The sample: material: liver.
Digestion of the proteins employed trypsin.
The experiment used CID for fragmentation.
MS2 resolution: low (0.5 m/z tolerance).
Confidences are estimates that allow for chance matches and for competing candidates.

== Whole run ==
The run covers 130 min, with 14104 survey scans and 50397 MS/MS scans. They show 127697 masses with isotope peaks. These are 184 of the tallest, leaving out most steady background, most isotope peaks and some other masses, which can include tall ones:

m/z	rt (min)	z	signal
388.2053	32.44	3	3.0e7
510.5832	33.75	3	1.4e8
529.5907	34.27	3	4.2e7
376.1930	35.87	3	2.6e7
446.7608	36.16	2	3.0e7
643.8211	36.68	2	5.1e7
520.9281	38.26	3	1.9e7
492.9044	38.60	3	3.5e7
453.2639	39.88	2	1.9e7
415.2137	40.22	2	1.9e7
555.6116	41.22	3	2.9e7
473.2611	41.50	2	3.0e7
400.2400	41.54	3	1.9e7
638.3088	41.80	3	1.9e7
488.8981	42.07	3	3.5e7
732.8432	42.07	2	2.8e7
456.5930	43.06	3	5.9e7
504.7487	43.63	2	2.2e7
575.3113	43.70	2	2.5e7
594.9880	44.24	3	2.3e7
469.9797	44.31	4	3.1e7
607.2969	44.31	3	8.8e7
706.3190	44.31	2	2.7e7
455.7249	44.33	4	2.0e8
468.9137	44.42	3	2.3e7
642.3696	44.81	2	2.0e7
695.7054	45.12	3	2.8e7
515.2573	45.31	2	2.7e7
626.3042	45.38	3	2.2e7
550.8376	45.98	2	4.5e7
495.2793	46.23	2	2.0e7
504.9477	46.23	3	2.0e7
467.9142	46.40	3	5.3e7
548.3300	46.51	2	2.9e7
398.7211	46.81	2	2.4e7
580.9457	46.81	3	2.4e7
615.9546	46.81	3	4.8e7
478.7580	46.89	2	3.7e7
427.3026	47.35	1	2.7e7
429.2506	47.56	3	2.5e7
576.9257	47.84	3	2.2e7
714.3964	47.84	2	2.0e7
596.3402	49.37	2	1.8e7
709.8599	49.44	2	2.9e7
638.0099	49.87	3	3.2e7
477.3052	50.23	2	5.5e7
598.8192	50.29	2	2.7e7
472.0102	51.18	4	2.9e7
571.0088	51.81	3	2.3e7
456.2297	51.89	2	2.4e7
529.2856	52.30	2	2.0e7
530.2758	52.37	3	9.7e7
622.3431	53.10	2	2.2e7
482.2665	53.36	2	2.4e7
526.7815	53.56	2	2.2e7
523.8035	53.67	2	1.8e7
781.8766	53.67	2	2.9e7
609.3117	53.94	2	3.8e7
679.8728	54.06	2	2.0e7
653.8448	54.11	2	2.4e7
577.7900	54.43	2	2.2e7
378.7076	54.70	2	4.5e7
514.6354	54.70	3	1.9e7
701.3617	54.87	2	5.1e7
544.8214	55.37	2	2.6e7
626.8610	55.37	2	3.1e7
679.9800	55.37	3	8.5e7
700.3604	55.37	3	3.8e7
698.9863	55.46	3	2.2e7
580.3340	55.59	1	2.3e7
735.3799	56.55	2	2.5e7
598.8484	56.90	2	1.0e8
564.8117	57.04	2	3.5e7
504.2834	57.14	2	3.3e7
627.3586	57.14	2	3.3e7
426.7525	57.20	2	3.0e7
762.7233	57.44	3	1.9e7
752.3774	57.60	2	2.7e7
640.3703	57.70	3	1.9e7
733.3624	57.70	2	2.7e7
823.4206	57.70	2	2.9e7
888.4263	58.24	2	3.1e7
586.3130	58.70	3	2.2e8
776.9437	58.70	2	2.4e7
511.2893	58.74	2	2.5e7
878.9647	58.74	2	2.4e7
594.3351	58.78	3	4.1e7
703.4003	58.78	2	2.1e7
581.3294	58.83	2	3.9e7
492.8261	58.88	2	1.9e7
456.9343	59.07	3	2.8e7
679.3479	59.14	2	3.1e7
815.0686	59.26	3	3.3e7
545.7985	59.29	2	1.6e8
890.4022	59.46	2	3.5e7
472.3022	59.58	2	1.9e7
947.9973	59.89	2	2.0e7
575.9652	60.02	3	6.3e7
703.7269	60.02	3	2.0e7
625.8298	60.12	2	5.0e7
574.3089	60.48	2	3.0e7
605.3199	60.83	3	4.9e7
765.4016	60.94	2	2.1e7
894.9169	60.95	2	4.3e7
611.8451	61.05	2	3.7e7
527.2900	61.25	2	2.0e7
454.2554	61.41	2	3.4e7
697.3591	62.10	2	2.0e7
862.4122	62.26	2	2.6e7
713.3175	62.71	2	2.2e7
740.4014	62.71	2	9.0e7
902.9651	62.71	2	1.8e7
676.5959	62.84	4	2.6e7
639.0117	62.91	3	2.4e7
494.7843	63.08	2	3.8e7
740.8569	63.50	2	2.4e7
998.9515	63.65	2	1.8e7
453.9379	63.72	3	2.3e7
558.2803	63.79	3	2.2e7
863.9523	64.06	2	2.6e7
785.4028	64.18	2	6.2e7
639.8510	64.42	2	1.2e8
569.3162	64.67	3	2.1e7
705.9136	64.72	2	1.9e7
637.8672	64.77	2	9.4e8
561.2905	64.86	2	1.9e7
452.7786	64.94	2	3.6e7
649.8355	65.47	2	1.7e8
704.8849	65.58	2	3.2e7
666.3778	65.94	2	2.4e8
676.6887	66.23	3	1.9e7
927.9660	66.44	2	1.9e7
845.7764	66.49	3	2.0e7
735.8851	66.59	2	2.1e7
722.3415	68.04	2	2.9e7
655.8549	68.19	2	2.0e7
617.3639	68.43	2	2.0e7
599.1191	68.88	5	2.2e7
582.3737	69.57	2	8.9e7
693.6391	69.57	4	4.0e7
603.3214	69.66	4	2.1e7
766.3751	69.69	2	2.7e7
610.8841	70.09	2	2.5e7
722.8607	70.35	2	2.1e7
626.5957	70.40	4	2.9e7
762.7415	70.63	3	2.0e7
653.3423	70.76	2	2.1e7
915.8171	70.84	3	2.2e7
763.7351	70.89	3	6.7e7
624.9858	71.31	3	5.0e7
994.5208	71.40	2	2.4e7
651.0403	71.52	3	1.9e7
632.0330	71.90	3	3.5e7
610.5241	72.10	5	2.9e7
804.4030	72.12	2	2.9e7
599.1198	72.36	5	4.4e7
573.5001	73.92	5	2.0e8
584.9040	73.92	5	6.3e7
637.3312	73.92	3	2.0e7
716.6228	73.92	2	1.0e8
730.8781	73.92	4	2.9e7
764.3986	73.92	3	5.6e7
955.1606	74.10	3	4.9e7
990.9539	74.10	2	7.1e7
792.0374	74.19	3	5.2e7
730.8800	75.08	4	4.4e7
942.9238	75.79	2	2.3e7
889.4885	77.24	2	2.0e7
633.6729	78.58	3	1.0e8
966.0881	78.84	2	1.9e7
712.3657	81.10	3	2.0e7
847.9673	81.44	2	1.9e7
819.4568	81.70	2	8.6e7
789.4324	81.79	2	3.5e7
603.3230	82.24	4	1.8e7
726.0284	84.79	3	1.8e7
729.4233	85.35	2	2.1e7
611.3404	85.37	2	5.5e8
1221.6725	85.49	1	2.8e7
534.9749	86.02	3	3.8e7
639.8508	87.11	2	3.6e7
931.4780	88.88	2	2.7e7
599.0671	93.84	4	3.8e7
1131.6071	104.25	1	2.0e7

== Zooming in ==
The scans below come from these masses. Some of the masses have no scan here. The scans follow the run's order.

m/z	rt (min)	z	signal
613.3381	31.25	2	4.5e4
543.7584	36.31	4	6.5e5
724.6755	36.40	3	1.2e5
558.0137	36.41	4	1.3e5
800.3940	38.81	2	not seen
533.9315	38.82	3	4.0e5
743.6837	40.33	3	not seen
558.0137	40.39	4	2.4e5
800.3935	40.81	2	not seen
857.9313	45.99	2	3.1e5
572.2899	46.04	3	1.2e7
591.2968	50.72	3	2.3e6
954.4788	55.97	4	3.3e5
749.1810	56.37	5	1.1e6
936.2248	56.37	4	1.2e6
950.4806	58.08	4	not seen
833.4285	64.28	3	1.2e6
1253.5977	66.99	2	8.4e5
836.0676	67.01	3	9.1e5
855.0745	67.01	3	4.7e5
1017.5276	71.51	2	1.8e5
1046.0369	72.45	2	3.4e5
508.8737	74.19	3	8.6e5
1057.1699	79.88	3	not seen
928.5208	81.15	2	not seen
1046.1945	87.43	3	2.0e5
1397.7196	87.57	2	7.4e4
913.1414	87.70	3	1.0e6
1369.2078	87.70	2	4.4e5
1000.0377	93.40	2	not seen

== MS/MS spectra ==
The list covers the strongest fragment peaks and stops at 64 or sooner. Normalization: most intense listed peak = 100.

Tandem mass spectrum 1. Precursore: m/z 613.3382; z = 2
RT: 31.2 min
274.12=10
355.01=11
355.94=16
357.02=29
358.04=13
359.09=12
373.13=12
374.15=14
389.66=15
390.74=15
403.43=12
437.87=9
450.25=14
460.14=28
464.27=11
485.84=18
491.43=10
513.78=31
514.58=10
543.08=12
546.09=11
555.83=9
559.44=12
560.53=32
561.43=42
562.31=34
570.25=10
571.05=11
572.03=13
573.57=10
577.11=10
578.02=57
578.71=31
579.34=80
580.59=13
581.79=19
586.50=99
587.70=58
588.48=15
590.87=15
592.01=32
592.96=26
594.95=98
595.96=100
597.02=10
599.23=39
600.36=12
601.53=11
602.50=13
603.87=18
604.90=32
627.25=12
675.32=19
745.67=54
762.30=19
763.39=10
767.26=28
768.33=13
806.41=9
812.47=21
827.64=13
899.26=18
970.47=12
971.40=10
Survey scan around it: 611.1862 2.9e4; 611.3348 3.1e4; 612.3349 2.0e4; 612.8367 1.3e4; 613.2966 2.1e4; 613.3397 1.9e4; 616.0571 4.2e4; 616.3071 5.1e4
Fragment annotation: y2 +VR at 274.12; y5 +PVE at 599.23; y6 +Y at 762.30; y7 +H at 899.26; y7++ at 450.25; y8 +A at 970.47; y8++ at 485.84; b4 at 464.27; b5 +Y at 627.25; y5 isotope at 600.36; y6 isotope at 763.39
Rank 1: (cam)-VVAHYPVEVR [outside chance, 35%]

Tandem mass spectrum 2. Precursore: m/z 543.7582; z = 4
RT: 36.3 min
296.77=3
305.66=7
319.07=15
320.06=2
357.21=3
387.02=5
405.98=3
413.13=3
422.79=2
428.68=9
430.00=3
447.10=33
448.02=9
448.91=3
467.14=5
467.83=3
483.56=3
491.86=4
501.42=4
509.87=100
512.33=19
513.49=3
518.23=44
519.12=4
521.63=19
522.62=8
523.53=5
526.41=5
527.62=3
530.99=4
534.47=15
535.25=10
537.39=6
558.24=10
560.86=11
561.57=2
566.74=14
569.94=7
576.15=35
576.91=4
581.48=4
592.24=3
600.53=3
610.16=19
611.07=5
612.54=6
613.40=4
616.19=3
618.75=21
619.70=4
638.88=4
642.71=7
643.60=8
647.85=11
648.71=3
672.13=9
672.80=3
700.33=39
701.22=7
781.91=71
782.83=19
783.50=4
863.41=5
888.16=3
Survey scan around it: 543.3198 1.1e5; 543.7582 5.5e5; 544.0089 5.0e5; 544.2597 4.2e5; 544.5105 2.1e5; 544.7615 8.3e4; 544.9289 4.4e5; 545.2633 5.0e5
Fragment annotation: y3 +SGR at 319.07; y4 +Q at 447.10; y5 +Y at 610.16; y7 +DY at 888.16; y14+++ at 566.74; b5 at 576.15; b12++ at 700.33; b13++ +Y at 781.91; b15+++ +YQ at 618.75; b16+++ +S at 647.85; b5-H2O at 558.24; b9++ or b13+++ at 521.63; y4 isotope at 448.02; y5 isotope at 611.07
Rank 1: HLHSTHSELLEDYYQSGR [secure, 99%]

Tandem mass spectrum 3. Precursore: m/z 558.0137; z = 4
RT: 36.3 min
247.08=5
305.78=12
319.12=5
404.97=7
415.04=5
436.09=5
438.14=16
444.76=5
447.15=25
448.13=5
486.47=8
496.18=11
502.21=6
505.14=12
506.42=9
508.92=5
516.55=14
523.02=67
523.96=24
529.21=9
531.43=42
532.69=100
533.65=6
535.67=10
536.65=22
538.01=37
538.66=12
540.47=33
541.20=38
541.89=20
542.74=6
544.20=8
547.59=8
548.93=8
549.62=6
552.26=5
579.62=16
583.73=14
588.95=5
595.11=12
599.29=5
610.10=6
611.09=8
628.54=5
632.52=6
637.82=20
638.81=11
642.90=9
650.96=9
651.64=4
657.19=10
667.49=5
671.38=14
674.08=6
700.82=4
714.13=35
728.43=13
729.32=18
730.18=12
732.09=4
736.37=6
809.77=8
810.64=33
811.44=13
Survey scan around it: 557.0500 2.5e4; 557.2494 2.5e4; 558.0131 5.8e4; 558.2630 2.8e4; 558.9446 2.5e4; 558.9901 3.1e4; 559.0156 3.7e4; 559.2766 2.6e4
Fragment annotation: y3 +SGR at 319.12; y4 +Q at 447.15; y5++ +Y at 305.78; b11++ at 671.38; b12++ +D at 729.32; b12+++ at 486.47; b13++ +Y at 810.64; b15+++ +YQ at 637.82; y4 isotope at 448.13
Rank 1: (cam)-HLHSTHSELLEDYYQSGR [outside chance, 20%] / HLHSTH(cam)SELLEDYYQSGR [outside chance, 5%]
Too few site-determining ions to place the modification firmly.

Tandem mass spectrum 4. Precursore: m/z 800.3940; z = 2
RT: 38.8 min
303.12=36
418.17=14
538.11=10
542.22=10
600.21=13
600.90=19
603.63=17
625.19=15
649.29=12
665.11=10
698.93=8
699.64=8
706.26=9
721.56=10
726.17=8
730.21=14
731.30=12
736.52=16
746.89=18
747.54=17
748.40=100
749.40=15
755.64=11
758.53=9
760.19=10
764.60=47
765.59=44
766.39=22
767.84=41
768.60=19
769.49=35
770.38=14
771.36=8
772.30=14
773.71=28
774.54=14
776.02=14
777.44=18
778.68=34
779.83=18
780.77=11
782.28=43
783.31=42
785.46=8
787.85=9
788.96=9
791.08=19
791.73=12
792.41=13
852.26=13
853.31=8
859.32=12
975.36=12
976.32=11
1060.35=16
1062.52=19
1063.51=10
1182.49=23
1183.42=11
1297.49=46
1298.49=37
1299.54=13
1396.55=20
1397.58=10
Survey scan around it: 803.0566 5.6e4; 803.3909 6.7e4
Fragment annotation: no ion series assigned
Rank 1: no confident match

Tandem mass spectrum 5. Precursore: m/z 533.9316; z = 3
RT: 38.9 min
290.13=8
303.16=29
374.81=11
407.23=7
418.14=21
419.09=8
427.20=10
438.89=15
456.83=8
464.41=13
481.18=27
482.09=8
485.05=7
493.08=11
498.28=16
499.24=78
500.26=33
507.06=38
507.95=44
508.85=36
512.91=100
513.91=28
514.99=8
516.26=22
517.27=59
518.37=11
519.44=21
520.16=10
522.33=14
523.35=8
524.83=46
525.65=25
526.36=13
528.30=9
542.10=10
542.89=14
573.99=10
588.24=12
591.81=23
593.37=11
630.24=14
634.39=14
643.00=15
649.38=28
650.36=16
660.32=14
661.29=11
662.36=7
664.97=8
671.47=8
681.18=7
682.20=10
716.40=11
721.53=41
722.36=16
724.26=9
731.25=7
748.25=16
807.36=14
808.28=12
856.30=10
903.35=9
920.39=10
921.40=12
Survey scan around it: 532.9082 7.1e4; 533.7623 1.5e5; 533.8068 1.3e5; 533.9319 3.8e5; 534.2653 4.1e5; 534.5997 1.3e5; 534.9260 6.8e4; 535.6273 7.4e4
Fragment annotation: no ion series assigned
Rank 1: no confident match

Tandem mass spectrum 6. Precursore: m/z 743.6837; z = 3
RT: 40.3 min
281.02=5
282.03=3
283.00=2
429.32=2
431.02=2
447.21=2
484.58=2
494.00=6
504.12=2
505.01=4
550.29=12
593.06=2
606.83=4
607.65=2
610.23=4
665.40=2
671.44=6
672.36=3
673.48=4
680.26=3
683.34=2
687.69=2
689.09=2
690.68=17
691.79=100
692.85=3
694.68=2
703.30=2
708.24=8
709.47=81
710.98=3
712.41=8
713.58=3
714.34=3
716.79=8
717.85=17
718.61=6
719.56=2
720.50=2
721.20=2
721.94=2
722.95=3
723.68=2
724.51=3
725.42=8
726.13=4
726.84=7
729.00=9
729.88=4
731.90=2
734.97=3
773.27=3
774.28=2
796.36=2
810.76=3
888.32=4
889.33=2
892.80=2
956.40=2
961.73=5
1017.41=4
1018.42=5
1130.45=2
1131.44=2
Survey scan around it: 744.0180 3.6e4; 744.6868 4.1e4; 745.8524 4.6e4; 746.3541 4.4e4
Relative to scan 2, this peptide measures about 57.03 Da heavier. The peaks in common include that scan's y5 and y7. Moved by the same mass, divided by the ion's charge: scan 2's b12++ to 729.00.
Fragment annotation: y5 at 610.23; y6 +Y at 773.27; y7 +D at 888.32; y8 +E at 1017.41; y9 +L at 1130.45; b9++ at 550.29; b10++ +L at 606.83; b11++ +E at 671.44; b12++ +D at 729.00; y6 isotope at 774.28; y7 isotope at 889.33; y9 isotope at 1131.44
Rank 1: (cam)-HLHSTHSELLEDYYQSGR [favoured, 65%] / H(cam)LHSTHSELLEDYYQSGR [outside chance, 15%] / HLH(cam)STHSELLEDYYQSGR [outside chance, 5%]
Too few site-determining ions to place the modification firmly.

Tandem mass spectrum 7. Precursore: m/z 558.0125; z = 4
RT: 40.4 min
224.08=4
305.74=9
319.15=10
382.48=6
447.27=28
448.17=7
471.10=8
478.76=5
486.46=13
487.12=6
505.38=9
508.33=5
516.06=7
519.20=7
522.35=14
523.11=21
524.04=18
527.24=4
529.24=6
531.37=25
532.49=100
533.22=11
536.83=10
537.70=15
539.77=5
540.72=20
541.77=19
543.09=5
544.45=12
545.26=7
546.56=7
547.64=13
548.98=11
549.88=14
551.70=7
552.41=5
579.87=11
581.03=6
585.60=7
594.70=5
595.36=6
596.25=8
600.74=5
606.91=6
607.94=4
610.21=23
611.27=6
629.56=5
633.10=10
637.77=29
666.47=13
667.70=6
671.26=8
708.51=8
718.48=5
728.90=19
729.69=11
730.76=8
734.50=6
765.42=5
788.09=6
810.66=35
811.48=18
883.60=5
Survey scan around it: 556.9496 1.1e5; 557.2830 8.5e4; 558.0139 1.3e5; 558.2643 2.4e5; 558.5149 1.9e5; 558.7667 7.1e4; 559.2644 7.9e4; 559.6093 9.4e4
Against scan 2, this peptide measures about 57.02 Da heavier. Shared peaks include that scan's y3, y4 and y5. Moved by the same mass, divided by the ion's charge: that scan's b5 to 633.10, b12++ to 728.90, b13++ to 810.66, b15+++ to 637.77.
Fragment annotation: y3 +SGR at 319.15; y4 +Q at 447.27; y5 +Y at 610.21; y5++ at 305.74; y13+++ at 533.22; b4 at 532.49; b5 +T at 633.10; b10++ at 606.91; b11++ +E at 671.26; b12++ +D at 728.90; b12+++ at 486.46; b13++ +Y at 810.66; b15+++ +YQ at 637.77; y4 isotope at 448.17; y5 isotope at 611.27
Rank 1: (cam)-HLHSTHSELLEDYYQSGR [uncertain, 50%] / HLH(cam)STHSELLEDYYQSGR [outside chance, 5%] / H(cam)LHSTHSELLEDYYQSGR [outside chance, 5%]
Too few site-determining ions to place the modification firmly.

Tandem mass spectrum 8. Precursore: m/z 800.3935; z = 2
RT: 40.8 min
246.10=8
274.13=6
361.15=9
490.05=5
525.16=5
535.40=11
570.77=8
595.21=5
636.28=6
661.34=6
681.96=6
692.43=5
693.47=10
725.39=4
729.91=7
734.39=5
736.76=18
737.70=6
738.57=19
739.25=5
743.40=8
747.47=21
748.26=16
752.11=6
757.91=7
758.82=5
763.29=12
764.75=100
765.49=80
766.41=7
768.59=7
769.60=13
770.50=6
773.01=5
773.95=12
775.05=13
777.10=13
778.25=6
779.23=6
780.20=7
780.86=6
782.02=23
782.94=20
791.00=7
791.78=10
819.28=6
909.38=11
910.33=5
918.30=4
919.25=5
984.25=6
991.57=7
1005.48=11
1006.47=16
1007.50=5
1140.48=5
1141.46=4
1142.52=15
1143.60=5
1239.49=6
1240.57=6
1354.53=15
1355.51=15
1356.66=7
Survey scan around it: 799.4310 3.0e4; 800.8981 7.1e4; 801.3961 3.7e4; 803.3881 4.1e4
Fragment annotation: y2 +VK at 246.10; y3 +D at 361.15; y7 at 819.28; y9 +SV at 1005.48; y10 +H at 1142.52; y11++ +E at 636.28; b5 at 595.21; b8 +SVQ at 909.38; b9++ +C(cam) at 535.40; b10 +A at 1140.48; b10++ at 570.77; b11 +V at 1239.49; b12 +D at 1354.53; b7-H2O at 763.29; b8 isotope at 910.33; y10 isotope at 1143.60; b12 isotope at 1355.51
Rank 1: (cam)-SALEHSVQC(cam)AVDVK [favoured, 65%]

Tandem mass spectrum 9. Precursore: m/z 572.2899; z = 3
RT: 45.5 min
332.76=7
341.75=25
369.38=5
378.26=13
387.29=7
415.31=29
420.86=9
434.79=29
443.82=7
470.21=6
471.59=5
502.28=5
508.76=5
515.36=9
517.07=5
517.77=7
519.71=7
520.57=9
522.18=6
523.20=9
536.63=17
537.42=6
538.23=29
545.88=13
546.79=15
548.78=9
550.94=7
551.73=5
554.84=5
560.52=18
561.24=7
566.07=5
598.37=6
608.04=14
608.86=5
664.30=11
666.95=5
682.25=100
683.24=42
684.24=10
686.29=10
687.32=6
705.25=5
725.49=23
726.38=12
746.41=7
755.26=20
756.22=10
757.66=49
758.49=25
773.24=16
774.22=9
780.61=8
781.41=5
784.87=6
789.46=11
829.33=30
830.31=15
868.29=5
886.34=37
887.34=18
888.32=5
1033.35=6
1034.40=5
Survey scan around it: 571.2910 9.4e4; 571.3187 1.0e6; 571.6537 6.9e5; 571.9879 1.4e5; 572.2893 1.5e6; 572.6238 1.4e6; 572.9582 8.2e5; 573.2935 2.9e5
Fragment annotation: y4 at 470.21; y6 +PD at 682.25; y6++ at 341.75; y7 +F at 829.33; y7++ at 415.31; y8++ +L at 471.59; y9++ +S at 515.36; y13++ at 725.49; y14++ +Q at 789.46; b5 at 523.20; b6 +Y at 686.29; b7 +S at 773.24; b7++ at 387.29; b8 +L at 886.34; b8++ at 443.82; b9 +F at 1033.35; b14++ at 784.87; y6-H2O at 664.30; b7-H2O at 755.26; b7-H2O++ at 378.26; b8-H2O++ at 434.79; y6 isotope at 683.24; b6 isotope at 687.32; b7-H2O isotope at 756.22; b7 isotope at 774.22; y7 isotope at 830.31; b8 isotope at 887.34; b9 isotope at 1034.40
Rank 1: HQGSLYSLFPDHSVK [secure, 99%]

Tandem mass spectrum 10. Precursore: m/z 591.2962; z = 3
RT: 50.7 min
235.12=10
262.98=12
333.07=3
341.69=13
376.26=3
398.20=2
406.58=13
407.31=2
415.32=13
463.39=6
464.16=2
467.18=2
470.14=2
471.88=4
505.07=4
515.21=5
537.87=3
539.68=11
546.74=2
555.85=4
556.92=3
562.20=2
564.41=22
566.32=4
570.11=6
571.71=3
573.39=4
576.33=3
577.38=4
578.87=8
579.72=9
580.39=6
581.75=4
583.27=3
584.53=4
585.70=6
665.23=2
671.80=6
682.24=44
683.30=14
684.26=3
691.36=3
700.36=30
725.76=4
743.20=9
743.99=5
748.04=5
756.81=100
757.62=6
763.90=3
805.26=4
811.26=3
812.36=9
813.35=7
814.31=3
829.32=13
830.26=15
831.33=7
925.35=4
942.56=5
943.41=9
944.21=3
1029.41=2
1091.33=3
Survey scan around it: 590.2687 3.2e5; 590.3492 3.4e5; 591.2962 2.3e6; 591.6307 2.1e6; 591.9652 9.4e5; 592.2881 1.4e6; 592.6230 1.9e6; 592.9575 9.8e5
Compared with scan 9, the neutral mass is about 57.02 Da heavier. Recurring here: scan 9's y4, y6, y6++, y7, y7++ and y9++. Moved by the same mass: that scan's b6 to 743.20, b7 to 830.26, b8 to 943.41.
Fragment annotation: y3 +SVK at 333.07; y4 +H at 470.14; y6 +PD at 682.24; y6++ at 341.69; y7 +F at 829.32; y7++ at 415.32; y8 +L at 942.56; y9 +S at 1029.41; y9++ at 515.21; b4 at 467.18; b6 +LY at 743.20; b7 +S at 830.26; b8 +L at 943.41; b13++ at 763.90; y6-NH3 at 665.23; b5-H2O at 562.20; b7-H2O or y7-NH3 at 812.36; y6 isotope at 683.30; b7 isotope at 831.33; b8 isotope at 944.21
Rank 1: (cam)-HQGSLYSLFPDHSVK [favoured, 70%]

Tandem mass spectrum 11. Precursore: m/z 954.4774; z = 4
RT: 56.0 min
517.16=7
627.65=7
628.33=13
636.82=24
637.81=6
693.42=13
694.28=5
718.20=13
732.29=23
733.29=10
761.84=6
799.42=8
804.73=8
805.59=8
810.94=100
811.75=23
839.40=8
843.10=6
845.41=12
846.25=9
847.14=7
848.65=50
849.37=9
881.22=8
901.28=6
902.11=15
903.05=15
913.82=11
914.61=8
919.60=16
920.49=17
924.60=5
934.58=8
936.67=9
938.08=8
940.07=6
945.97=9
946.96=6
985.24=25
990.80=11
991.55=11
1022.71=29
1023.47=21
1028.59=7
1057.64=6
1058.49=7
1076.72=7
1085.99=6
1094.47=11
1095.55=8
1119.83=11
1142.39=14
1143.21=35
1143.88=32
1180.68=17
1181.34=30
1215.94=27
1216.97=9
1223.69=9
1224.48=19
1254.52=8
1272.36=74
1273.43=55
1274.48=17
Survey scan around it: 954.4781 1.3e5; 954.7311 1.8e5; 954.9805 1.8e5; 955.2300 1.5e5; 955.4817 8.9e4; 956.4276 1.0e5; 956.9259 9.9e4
Fragment annotation: no ion series assigned
Rank 1: no confident match

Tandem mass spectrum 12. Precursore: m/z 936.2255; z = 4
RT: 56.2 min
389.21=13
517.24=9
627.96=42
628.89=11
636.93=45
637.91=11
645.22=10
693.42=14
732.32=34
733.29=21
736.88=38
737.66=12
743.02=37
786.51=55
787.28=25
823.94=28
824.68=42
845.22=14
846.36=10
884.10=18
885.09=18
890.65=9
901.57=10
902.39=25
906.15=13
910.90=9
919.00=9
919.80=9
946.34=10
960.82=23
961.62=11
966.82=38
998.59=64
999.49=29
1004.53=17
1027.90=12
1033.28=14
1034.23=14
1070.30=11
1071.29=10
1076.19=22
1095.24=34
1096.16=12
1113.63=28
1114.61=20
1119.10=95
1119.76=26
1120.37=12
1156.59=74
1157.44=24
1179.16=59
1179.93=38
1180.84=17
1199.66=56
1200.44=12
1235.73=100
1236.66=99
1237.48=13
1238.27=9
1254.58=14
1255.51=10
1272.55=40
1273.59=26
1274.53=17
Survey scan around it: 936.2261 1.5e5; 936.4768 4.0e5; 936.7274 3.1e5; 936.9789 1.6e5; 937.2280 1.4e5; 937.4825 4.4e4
Fragment annotation: y3 +IEK at 389.21; y5 +GA at 517.24; y6 +Q at 645.22; y7 +S at 732.32; y9 +TI at 946.34; y12 +PTQ at 1272.55; y12++ at 636.93; y13++ +L at 693.42; y17++ at 901.57; b22++ at 1113.63; b22+++ at 743.02; b23++ +M at 1179.16; b23+++ at 786.51; b24++ +L at 1235.73; b28+++ at 966.82; b32+++ at 1095.24; b34+++ +AI at 1156.59; b35+++ +E at 1199.66; y12-H2O at 1254.58; y7 isotope at 733.29; y12-H2O isotope at 1255.51; y12 isotope at 1273.59
Rank 1: VISHAISEHVEDAGVHSGDATLMLPTQTISQGAIEK [probable, 90%]

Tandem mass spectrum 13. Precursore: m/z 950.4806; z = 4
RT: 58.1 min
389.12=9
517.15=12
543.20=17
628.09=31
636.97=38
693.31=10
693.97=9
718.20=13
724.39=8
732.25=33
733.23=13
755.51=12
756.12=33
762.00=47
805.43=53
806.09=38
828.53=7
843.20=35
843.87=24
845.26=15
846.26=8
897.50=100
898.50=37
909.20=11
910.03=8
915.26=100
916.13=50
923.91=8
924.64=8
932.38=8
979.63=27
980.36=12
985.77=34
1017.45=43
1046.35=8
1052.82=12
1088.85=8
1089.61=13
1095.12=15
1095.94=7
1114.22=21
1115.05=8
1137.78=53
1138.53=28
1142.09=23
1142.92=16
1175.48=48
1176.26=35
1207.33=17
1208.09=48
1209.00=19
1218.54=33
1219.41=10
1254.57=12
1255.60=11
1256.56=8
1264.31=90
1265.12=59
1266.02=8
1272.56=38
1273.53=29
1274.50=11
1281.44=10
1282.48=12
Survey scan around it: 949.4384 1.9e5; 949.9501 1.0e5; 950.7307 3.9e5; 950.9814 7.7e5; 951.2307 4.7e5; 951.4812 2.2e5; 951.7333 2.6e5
Fragment annotation: no ion series assigned
Rank 1: no peptide assigned

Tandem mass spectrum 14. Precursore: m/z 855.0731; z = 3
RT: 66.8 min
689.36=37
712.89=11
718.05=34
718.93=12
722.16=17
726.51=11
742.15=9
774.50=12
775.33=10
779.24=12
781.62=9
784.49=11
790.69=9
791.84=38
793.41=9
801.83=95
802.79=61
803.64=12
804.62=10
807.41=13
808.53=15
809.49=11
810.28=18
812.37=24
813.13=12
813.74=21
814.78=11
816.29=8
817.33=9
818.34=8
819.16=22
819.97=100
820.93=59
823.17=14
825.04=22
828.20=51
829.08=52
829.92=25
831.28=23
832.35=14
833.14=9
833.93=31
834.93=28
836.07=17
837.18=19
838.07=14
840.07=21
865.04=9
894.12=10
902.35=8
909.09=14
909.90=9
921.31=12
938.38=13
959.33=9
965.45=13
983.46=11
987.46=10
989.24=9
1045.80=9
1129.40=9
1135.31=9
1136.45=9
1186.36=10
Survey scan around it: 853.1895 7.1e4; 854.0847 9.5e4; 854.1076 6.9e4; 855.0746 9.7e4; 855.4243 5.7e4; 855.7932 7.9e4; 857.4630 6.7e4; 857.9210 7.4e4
Fragment annotation: y15++ at 689.36; b17++ at 865.04; b9 or y20++ at 959.33
Rank 1: (cam)-GSDC(cam)GIVNVNIPTSGAEIGGAFGGEK [outside chance, 15%] / GSDC(cam)GIVNVNIPTSGAE(cam)IGGAFGGEK [outside chance, 10%] / GSDC(cam)GIVNVNIPTSGAEIGGAFGGE(cam)K [outside chance, 10%]
Too few site-determining ions to place the modification firmly.

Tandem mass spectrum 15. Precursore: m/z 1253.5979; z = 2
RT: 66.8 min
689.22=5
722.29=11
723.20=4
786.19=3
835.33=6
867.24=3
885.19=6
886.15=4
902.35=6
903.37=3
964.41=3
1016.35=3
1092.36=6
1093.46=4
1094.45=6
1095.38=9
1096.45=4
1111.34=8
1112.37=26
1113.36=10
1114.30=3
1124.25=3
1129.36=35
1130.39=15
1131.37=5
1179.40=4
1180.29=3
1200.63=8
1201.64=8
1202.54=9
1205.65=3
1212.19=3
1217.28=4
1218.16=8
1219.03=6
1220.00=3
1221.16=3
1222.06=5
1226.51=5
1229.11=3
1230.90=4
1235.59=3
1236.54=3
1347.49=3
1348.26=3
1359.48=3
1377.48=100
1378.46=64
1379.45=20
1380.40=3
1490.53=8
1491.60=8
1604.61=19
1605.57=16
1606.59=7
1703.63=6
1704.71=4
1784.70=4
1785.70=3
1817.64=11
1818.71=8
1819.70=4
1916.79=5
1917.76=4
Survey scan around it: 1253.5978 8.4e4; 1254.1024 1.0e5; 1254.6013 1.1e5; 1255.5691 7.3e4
Fragment annotation: y8 at 722.29; y9 +I at 835.33; y10 +E at 964.41; y12 +GA at 1092.36; y13 +S at 1179.40; y15 +PT at 1377.48; y16 +I at 1490.53; y17 +N at 1604.61; y18 +V at 1703.63; y19 +N at 1817.64; y20 +V at 1916.79; b9 at 902.35; b10 +N at 1016.35; b11 +I at 1129.36; b12 +P at 1226.51; b18 at 1784.70; y15-H2O at 1359.48; b8-NH3 at 786.19; b9-NH3 at 885.19; b11-H2O at 1111.34; b11-NH3 at 1112.37; y8 isotope at 723.20; b9-NH3 isotope at 886.15; b9 isotope at 903.37; y12 isotope at 1093.46; b11-NH3 isotope at 1113.36; b11 isotope at 1130.39; y13 isotope at 1180.29; y15 isotope at 1378.46; y16 isotope at 1491.60; y17 isotope at 1605.57; y18 isotope at 1704.71; b18 isotope at 1785.70; y19 isotope at 1818.71; y20 isotope at 1917.76
Rank 1: GSDC(cam)GIVNVNIPTSGAEIGGAFGGEK [secure, 99%]

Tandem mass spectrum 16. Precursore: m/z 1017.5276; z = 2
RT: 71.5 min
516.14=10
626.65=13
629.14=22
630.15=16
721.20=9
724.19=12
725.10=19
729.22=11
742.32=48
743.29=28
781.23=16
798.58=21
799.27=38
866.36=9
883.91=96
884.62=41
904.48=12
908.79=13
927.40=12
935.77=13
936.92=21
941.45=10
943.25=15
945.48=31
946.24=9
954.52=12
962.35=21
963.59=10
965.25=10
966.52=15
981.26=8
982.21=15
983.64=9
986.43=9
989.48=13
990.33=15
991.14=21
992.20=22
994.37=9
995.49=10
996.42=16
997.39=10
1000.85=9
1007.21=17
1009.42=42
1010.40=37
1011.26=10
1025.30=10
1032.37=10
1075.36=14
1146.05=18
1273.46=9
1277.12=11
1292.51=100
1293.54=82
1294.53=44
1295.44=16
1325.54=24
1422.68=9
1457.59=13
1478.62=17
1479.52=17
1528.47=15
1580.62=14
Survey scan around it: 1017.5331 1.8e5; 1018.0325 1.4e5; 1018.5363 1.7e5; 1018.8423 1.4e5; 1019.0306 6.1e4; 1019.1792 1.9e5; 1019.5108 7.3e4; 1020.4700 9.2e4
Fragment annotation: y8 at 1009.42; y11 +PSV at 1292.51; y13 +GE at 1478.62; y16++ +IDT at 904.48; b7 at 742.32; b10 +PSV at 1025.30; b7-H2O at 724.19; b7 isotope at 743.29; y11 isotope at 1293.54; y13 isotope at 1479.52
Rank 1: ILIDTGEPSVPEYISC(cam)LK [uncertain, 60%]

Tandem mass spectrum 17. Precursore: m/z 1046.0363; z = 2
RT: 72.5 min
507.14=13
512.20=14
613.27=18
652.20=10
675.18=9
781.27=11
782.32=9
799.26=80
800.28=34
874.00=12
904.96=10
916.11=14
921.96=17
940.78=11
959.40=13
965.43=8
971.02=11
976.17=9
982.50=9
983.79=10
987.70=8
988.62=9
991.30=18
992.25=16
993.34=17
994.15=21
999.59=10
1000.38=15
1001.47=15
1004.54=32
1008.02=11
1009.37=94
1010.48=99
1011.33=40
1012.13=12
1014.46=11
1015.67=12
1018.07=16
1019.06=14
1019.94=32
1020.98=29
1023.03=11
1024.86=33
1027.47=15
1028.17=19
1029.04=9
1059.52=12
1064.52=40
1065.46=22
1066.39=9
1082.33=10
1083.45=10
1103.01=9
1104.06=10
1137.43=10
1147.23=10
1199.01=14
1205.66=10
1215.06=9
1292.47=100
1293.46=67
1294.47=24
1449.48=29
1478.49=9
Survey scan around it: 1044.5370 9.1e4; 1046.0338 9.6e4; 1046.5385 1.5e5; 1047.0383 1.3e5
Fragment annotation: y4 at 507.14; y8 at 1009.37; y11 +PSV at 1292.47; y13 +GE at 1478.49; b4 at 512.20; b5 +T at 613.27; b7 +GE at 799.26; b10 +PSV at 1082.33; y8-H2O at 991.30; b6-H2O at 652.20; b7-H2O at 781.27; b9-H2O at 965.43; b10-H2O at 1064.52; b7 isotope at 800.28; b10-H2O isotope at 1065.46; y11 isotope at 1293.46
Rank 1: (cam)-ILIDTGEPSVPEYISC(cam)LK [outside chance, 35%]

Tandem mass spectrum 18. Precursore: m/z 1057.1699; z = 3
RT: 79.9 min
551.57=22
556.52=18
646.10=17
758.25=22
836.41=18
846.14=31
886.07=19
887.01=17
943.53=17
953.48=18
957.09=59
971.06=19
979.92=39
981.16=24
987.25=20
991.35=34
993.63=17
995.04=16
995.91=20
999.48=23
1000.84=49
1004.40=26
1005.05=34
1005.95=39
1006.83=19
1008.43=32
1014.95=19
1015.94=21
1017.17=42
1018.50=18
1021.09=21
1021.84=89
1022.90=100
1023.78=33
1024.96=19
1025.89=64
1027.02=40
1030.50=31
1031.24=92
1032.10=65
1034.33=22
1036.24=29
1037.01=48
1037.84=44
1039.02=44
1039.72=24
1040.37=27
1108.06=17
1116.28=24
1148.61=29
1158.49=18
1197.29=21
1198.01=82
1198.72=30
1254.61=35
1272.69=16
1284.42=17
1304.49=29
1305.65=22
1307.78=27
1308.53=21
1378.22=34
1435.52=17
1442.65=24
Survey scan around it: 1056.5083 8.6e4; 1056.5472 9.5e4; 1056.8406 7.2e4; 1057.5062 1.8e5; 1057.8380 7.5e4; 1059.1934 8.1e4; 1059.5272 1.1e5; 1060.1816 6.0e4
Fragment annotation: y15++ at 886.07; y16++ +D at 943.53; y17++ +D at 1000.84; y19++ +DD at 1116.28; y20++ +Y at 1198.01; y21++ +I at 1254.61; y22++ +T at 1304.49; y23++ +F at 1378.22; y24++ +E at 1442.65; b10 at 1284.42; y14++ or y21+++ at 836.41
Rank 1: (cam)-DLEFTIYDDDDVSPFLDGLEERPQRK [outside chance, 30%] / D(cam)LEFTIYDDDDVSPFLDGLEERPQRK [outside chance, 5%]
Too few site-determining ions to place the modification firmly.

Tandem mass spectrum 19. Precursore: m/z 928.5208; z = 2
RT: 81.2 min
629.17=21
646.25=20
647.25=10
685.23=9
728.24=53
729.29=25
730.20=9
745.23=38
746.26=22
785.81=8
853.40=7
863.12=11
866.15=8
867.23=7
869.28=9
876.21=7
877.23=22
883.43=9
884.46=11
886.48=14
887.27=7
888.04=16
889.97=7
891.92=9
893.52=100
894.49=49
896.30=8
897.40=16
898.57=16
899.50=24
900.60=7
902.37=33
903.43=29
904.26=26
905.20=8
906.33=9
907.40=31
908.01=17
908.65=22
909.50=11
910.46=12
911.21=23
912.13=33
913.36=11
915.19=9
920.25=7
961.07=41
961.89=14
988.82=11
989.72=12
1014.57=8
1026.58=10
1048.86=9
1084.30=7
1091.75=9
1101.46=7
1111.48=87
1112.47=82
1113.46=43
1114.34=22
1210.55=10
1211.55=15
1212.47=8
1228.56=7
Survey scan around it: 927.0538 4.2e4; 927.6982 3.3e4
Fragment annotation: y7 at 685.23; y9 +PT at 883.43; y10 +M at 1014.57; y11 +P at 1111.48; y12 +V at 1210.55; b6 at 646.25; b7 +V at 745.23; b6 isotope at 647.25; b7 isotope at 746.26
Rank 1: (cam)-GISAFLVPMPTPGLTLGK [outside chance, 35%]

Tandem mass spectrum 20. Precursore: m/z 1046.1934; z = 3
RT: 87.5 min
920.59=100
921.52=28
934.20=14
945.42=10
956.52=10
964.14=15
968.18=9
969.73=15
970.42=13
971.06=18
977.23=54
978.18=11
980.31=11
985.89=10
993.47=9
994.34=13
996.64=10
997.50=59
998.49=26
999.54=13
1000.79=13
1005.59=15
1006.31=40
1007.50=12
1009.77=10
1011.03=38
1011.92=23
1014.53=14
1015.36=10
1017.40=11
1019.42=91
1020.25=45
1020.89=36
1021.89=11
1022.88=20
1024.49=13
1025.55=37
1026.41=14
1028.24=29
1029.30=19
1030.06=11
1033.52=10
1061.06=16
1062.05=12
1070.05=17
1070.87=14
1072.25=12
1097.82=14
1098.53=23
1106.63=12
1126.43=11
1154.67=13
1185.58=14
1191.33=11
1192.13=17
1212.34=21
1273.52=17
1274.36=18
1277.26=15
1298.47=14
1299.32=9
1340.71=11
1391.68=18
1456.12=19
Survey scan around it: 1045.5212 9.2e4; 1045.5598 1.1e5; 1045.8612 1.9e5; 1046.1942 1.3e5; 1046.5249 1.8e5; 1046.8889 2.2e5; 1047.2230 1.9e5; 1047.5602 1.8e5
Fragment annotation: y9 at 997.50; b16++ at 934.20; b19++ +GSQ at 1070.05; y18++ or b18++ at 1006.31; y9 isotope at 998.49
Rank 1: DIFSQYGNTVQEHFAEGSQPVLSDLLLK as its M+1 isotope [outside chance, 30%]

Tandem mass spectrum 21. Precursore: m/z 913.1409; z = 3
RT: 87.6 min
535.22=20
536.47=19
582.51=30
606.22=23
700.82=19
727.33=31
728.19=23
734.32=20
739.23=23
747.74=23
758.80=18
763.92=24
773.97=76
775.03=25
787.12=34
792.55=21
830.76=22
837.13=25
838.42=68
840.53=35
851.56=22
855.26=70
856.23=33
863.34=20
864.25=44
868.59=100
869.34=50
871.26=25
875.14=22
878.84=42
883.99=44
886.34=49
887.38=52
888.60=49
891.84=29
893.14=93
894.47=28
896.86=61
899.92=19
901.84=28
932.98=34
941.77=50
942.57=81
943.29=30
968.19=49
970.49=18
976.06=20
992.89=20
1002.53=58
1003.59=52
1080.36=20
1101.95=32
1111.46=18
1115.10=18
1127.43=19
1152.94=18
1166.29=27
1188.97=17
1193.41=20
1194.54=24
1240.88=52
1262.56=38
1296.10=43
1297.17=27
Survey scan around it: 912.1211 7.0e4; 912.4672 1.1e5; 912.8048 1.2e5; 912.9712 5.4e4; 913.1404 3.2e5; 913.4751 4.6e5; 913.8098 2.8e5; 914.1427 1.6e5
Fragment annotation: y4 at 535.22; y5 +A at 606.22; y6 +Q at 734.32; y7 +E at 863.34; y15++ at 868.59; y16++ +F at 941.77; b8 at 855.26; b11 +FPY at 1262.56; b20++ at 1101.95; b21++ +Q at 1166.29; b23++ +FL at 1296.10; b7-NH3 at 739.23; b9 or b18++ at 1002.53; b8 isotope at 856.23
Rank 1: GQLTIDQVFPYPSVLSEEQAQFLK [probable, 90%]

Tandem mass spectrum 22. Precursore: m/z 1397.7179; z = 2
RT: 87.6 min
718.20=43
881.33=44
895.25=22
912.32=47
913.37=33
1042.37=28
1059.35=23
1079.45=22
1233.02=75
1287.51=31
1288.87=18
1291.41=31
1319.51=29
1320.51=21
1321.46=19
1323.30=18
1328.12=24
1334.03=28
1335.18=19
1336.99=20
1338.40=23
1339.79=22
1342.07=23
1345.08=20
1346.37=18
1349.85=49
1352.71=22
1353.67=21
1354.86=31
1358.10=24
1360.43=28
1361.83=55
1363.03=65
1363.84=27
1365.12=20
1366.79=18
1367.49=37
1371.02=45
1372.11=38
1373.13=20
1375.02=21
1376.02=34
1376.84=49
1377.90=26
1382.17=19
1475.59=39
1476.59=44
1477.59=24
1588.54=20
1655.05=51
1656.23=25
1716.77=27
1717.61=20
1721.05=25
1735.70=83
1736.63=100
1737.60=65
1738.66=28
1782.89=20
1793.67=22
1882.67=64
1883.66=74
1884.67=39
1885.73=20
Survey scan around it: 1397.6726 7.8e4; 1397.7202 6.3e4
Fragment annotation: y9 at 1079.45; y11 +VL at 1291.41; y13 +PS at 1475.59; y15 +PY at 1735.70; y16 +F at 1882.67; b8 at 912.32; b9 +F at 1059.35; b11 +PY at 1319.51; b8-NH3 at 895.25; b9-NH3 at 1042.37; b8 isotope at 913.37; b11 isotope at 1320.51; y13 isotope at 1476.59; y15 isotope at 1736.63; y16 isotope at 1883.66
Rank 1: (cam)-GQLTIDQVFPYPSVLSEEQAQFLK [outside chance, 35%]

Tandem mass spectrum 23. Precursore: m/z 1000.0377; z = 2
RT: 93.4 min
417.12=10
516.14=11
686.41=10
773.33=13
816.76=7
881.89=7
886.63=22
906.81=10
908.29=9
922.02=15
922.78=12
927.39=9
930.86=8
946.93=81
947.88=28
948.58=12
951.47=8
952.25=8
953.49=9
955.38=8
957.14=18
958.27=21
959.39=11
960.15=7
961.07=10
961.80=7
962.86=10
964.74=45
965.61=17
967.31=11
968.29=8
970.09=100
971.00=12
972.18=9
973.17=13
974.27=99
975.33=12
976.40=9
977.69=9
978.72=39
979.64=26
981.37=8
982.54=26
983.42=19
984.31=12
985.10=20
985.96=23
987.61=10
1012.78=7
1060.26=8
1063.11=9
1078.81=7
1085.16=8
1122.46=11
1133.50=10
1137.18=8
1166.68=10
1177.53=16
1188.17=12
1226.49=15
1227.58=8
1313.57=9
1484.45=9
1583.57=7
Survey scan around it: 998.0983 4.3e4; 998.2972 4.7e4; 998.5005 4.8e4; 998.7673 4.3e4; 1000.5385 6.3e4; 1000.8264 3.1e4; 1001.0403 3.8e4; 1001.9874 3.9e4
Fragment annotation: y3 +LER at 417.12; y4 +V at 516.14; y6 +GL at 686.41; y7 +S at 773.33; b8 at 970.09; b11 +GQA at 1226.49; b12 +S at 1313.57; y9-NH3 at 955.38; b8 isotope at 971.00; b11 isotope at 1227.58
Rank 1: (cam)-DTVLLEELGQASGLVLER [outside chance, 35%]

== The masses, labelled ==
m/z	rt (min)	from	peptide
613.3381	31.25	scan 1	(cam)-VVAHYPVEVR (only a guess)
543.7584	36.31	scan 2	HLHSTHSELLEDYYQSGR
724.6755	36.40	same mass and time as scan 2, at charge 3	HLHSTHSELLEDYYQSGR
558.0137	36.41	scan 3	(cam)-HLHSTHSELLEDYYQSGR (only a guess)
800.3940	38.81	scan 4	no label
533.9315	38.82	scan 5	no label
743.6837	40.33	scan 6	(cam)-HLHSTHSELLEDYYQSGR (site uncertain)
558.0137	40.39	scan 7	(cam)-HLHSTHSELLEDYYQSGR (uncertain)
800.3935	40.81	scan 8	(cam)-SALEHSVQC(cam)AVDVK (uncertain)
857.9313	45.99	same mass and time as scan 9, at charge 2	HQGSLYSLFPDHSVK
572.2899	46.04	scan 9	HQGSLYSLFPDHSVK
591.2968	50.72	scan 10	(cam)-HQGSLYSLFPDHSVK (uncertain)
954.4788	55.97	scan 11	no label
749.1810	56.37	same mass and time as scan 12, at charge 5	VISHAISEHVEDAGVHSGDATLMLPTQTISQGAIEK
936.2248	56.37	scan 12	VISHAISEHVEDAGVHSGDATLMLPTQTISQGAIEK
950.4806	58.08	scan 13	no label
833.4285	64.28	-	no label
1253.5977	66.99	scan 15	GSDC(cam)GIVNVNIPTSGAEIGGAFGGEK
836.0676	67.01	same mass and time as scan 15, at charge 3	GSDC(cam)GIVNVNIPTSGAEIGGAFGGEK
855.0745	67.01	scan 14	(cam)-GSDC(cam)GIVNVNIPTSGAEIGGAFGGEK (only a guess)
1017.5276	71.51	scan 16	ILIDTGEPSVPEYISC(cam)LK (uncertain)
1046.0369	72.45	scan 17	(cam)-ILIDTGEPSVPEYISC(cam)LK (only a guess)
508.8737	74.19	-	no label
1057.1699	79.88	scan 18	(cam)-DLEFTIYDDDDVSPFLDGLEERPQRK (only a guess)
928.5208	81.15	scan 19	(cam)-GISAFLVPMPTPGLTLGK (only a guess)
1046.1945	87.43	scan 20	DIFSQYGNTVQEHFAEGSQPVLSDLLLK as its M+1 isotope (only a guess)
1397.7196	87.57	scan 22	(cam)-GQLTIDQVFPYPSVLSEEQAQFLK (only a guess)
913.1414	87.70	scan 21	GQLTIDQVFPYPSVLSEEQAQFLK
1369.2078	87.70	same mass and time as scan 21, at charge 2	GQLTIDQVFPYPSVLSEEQAQFLK
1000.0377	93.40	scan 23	(cam)-DTVLLEELGQASGLVLER (only a guess)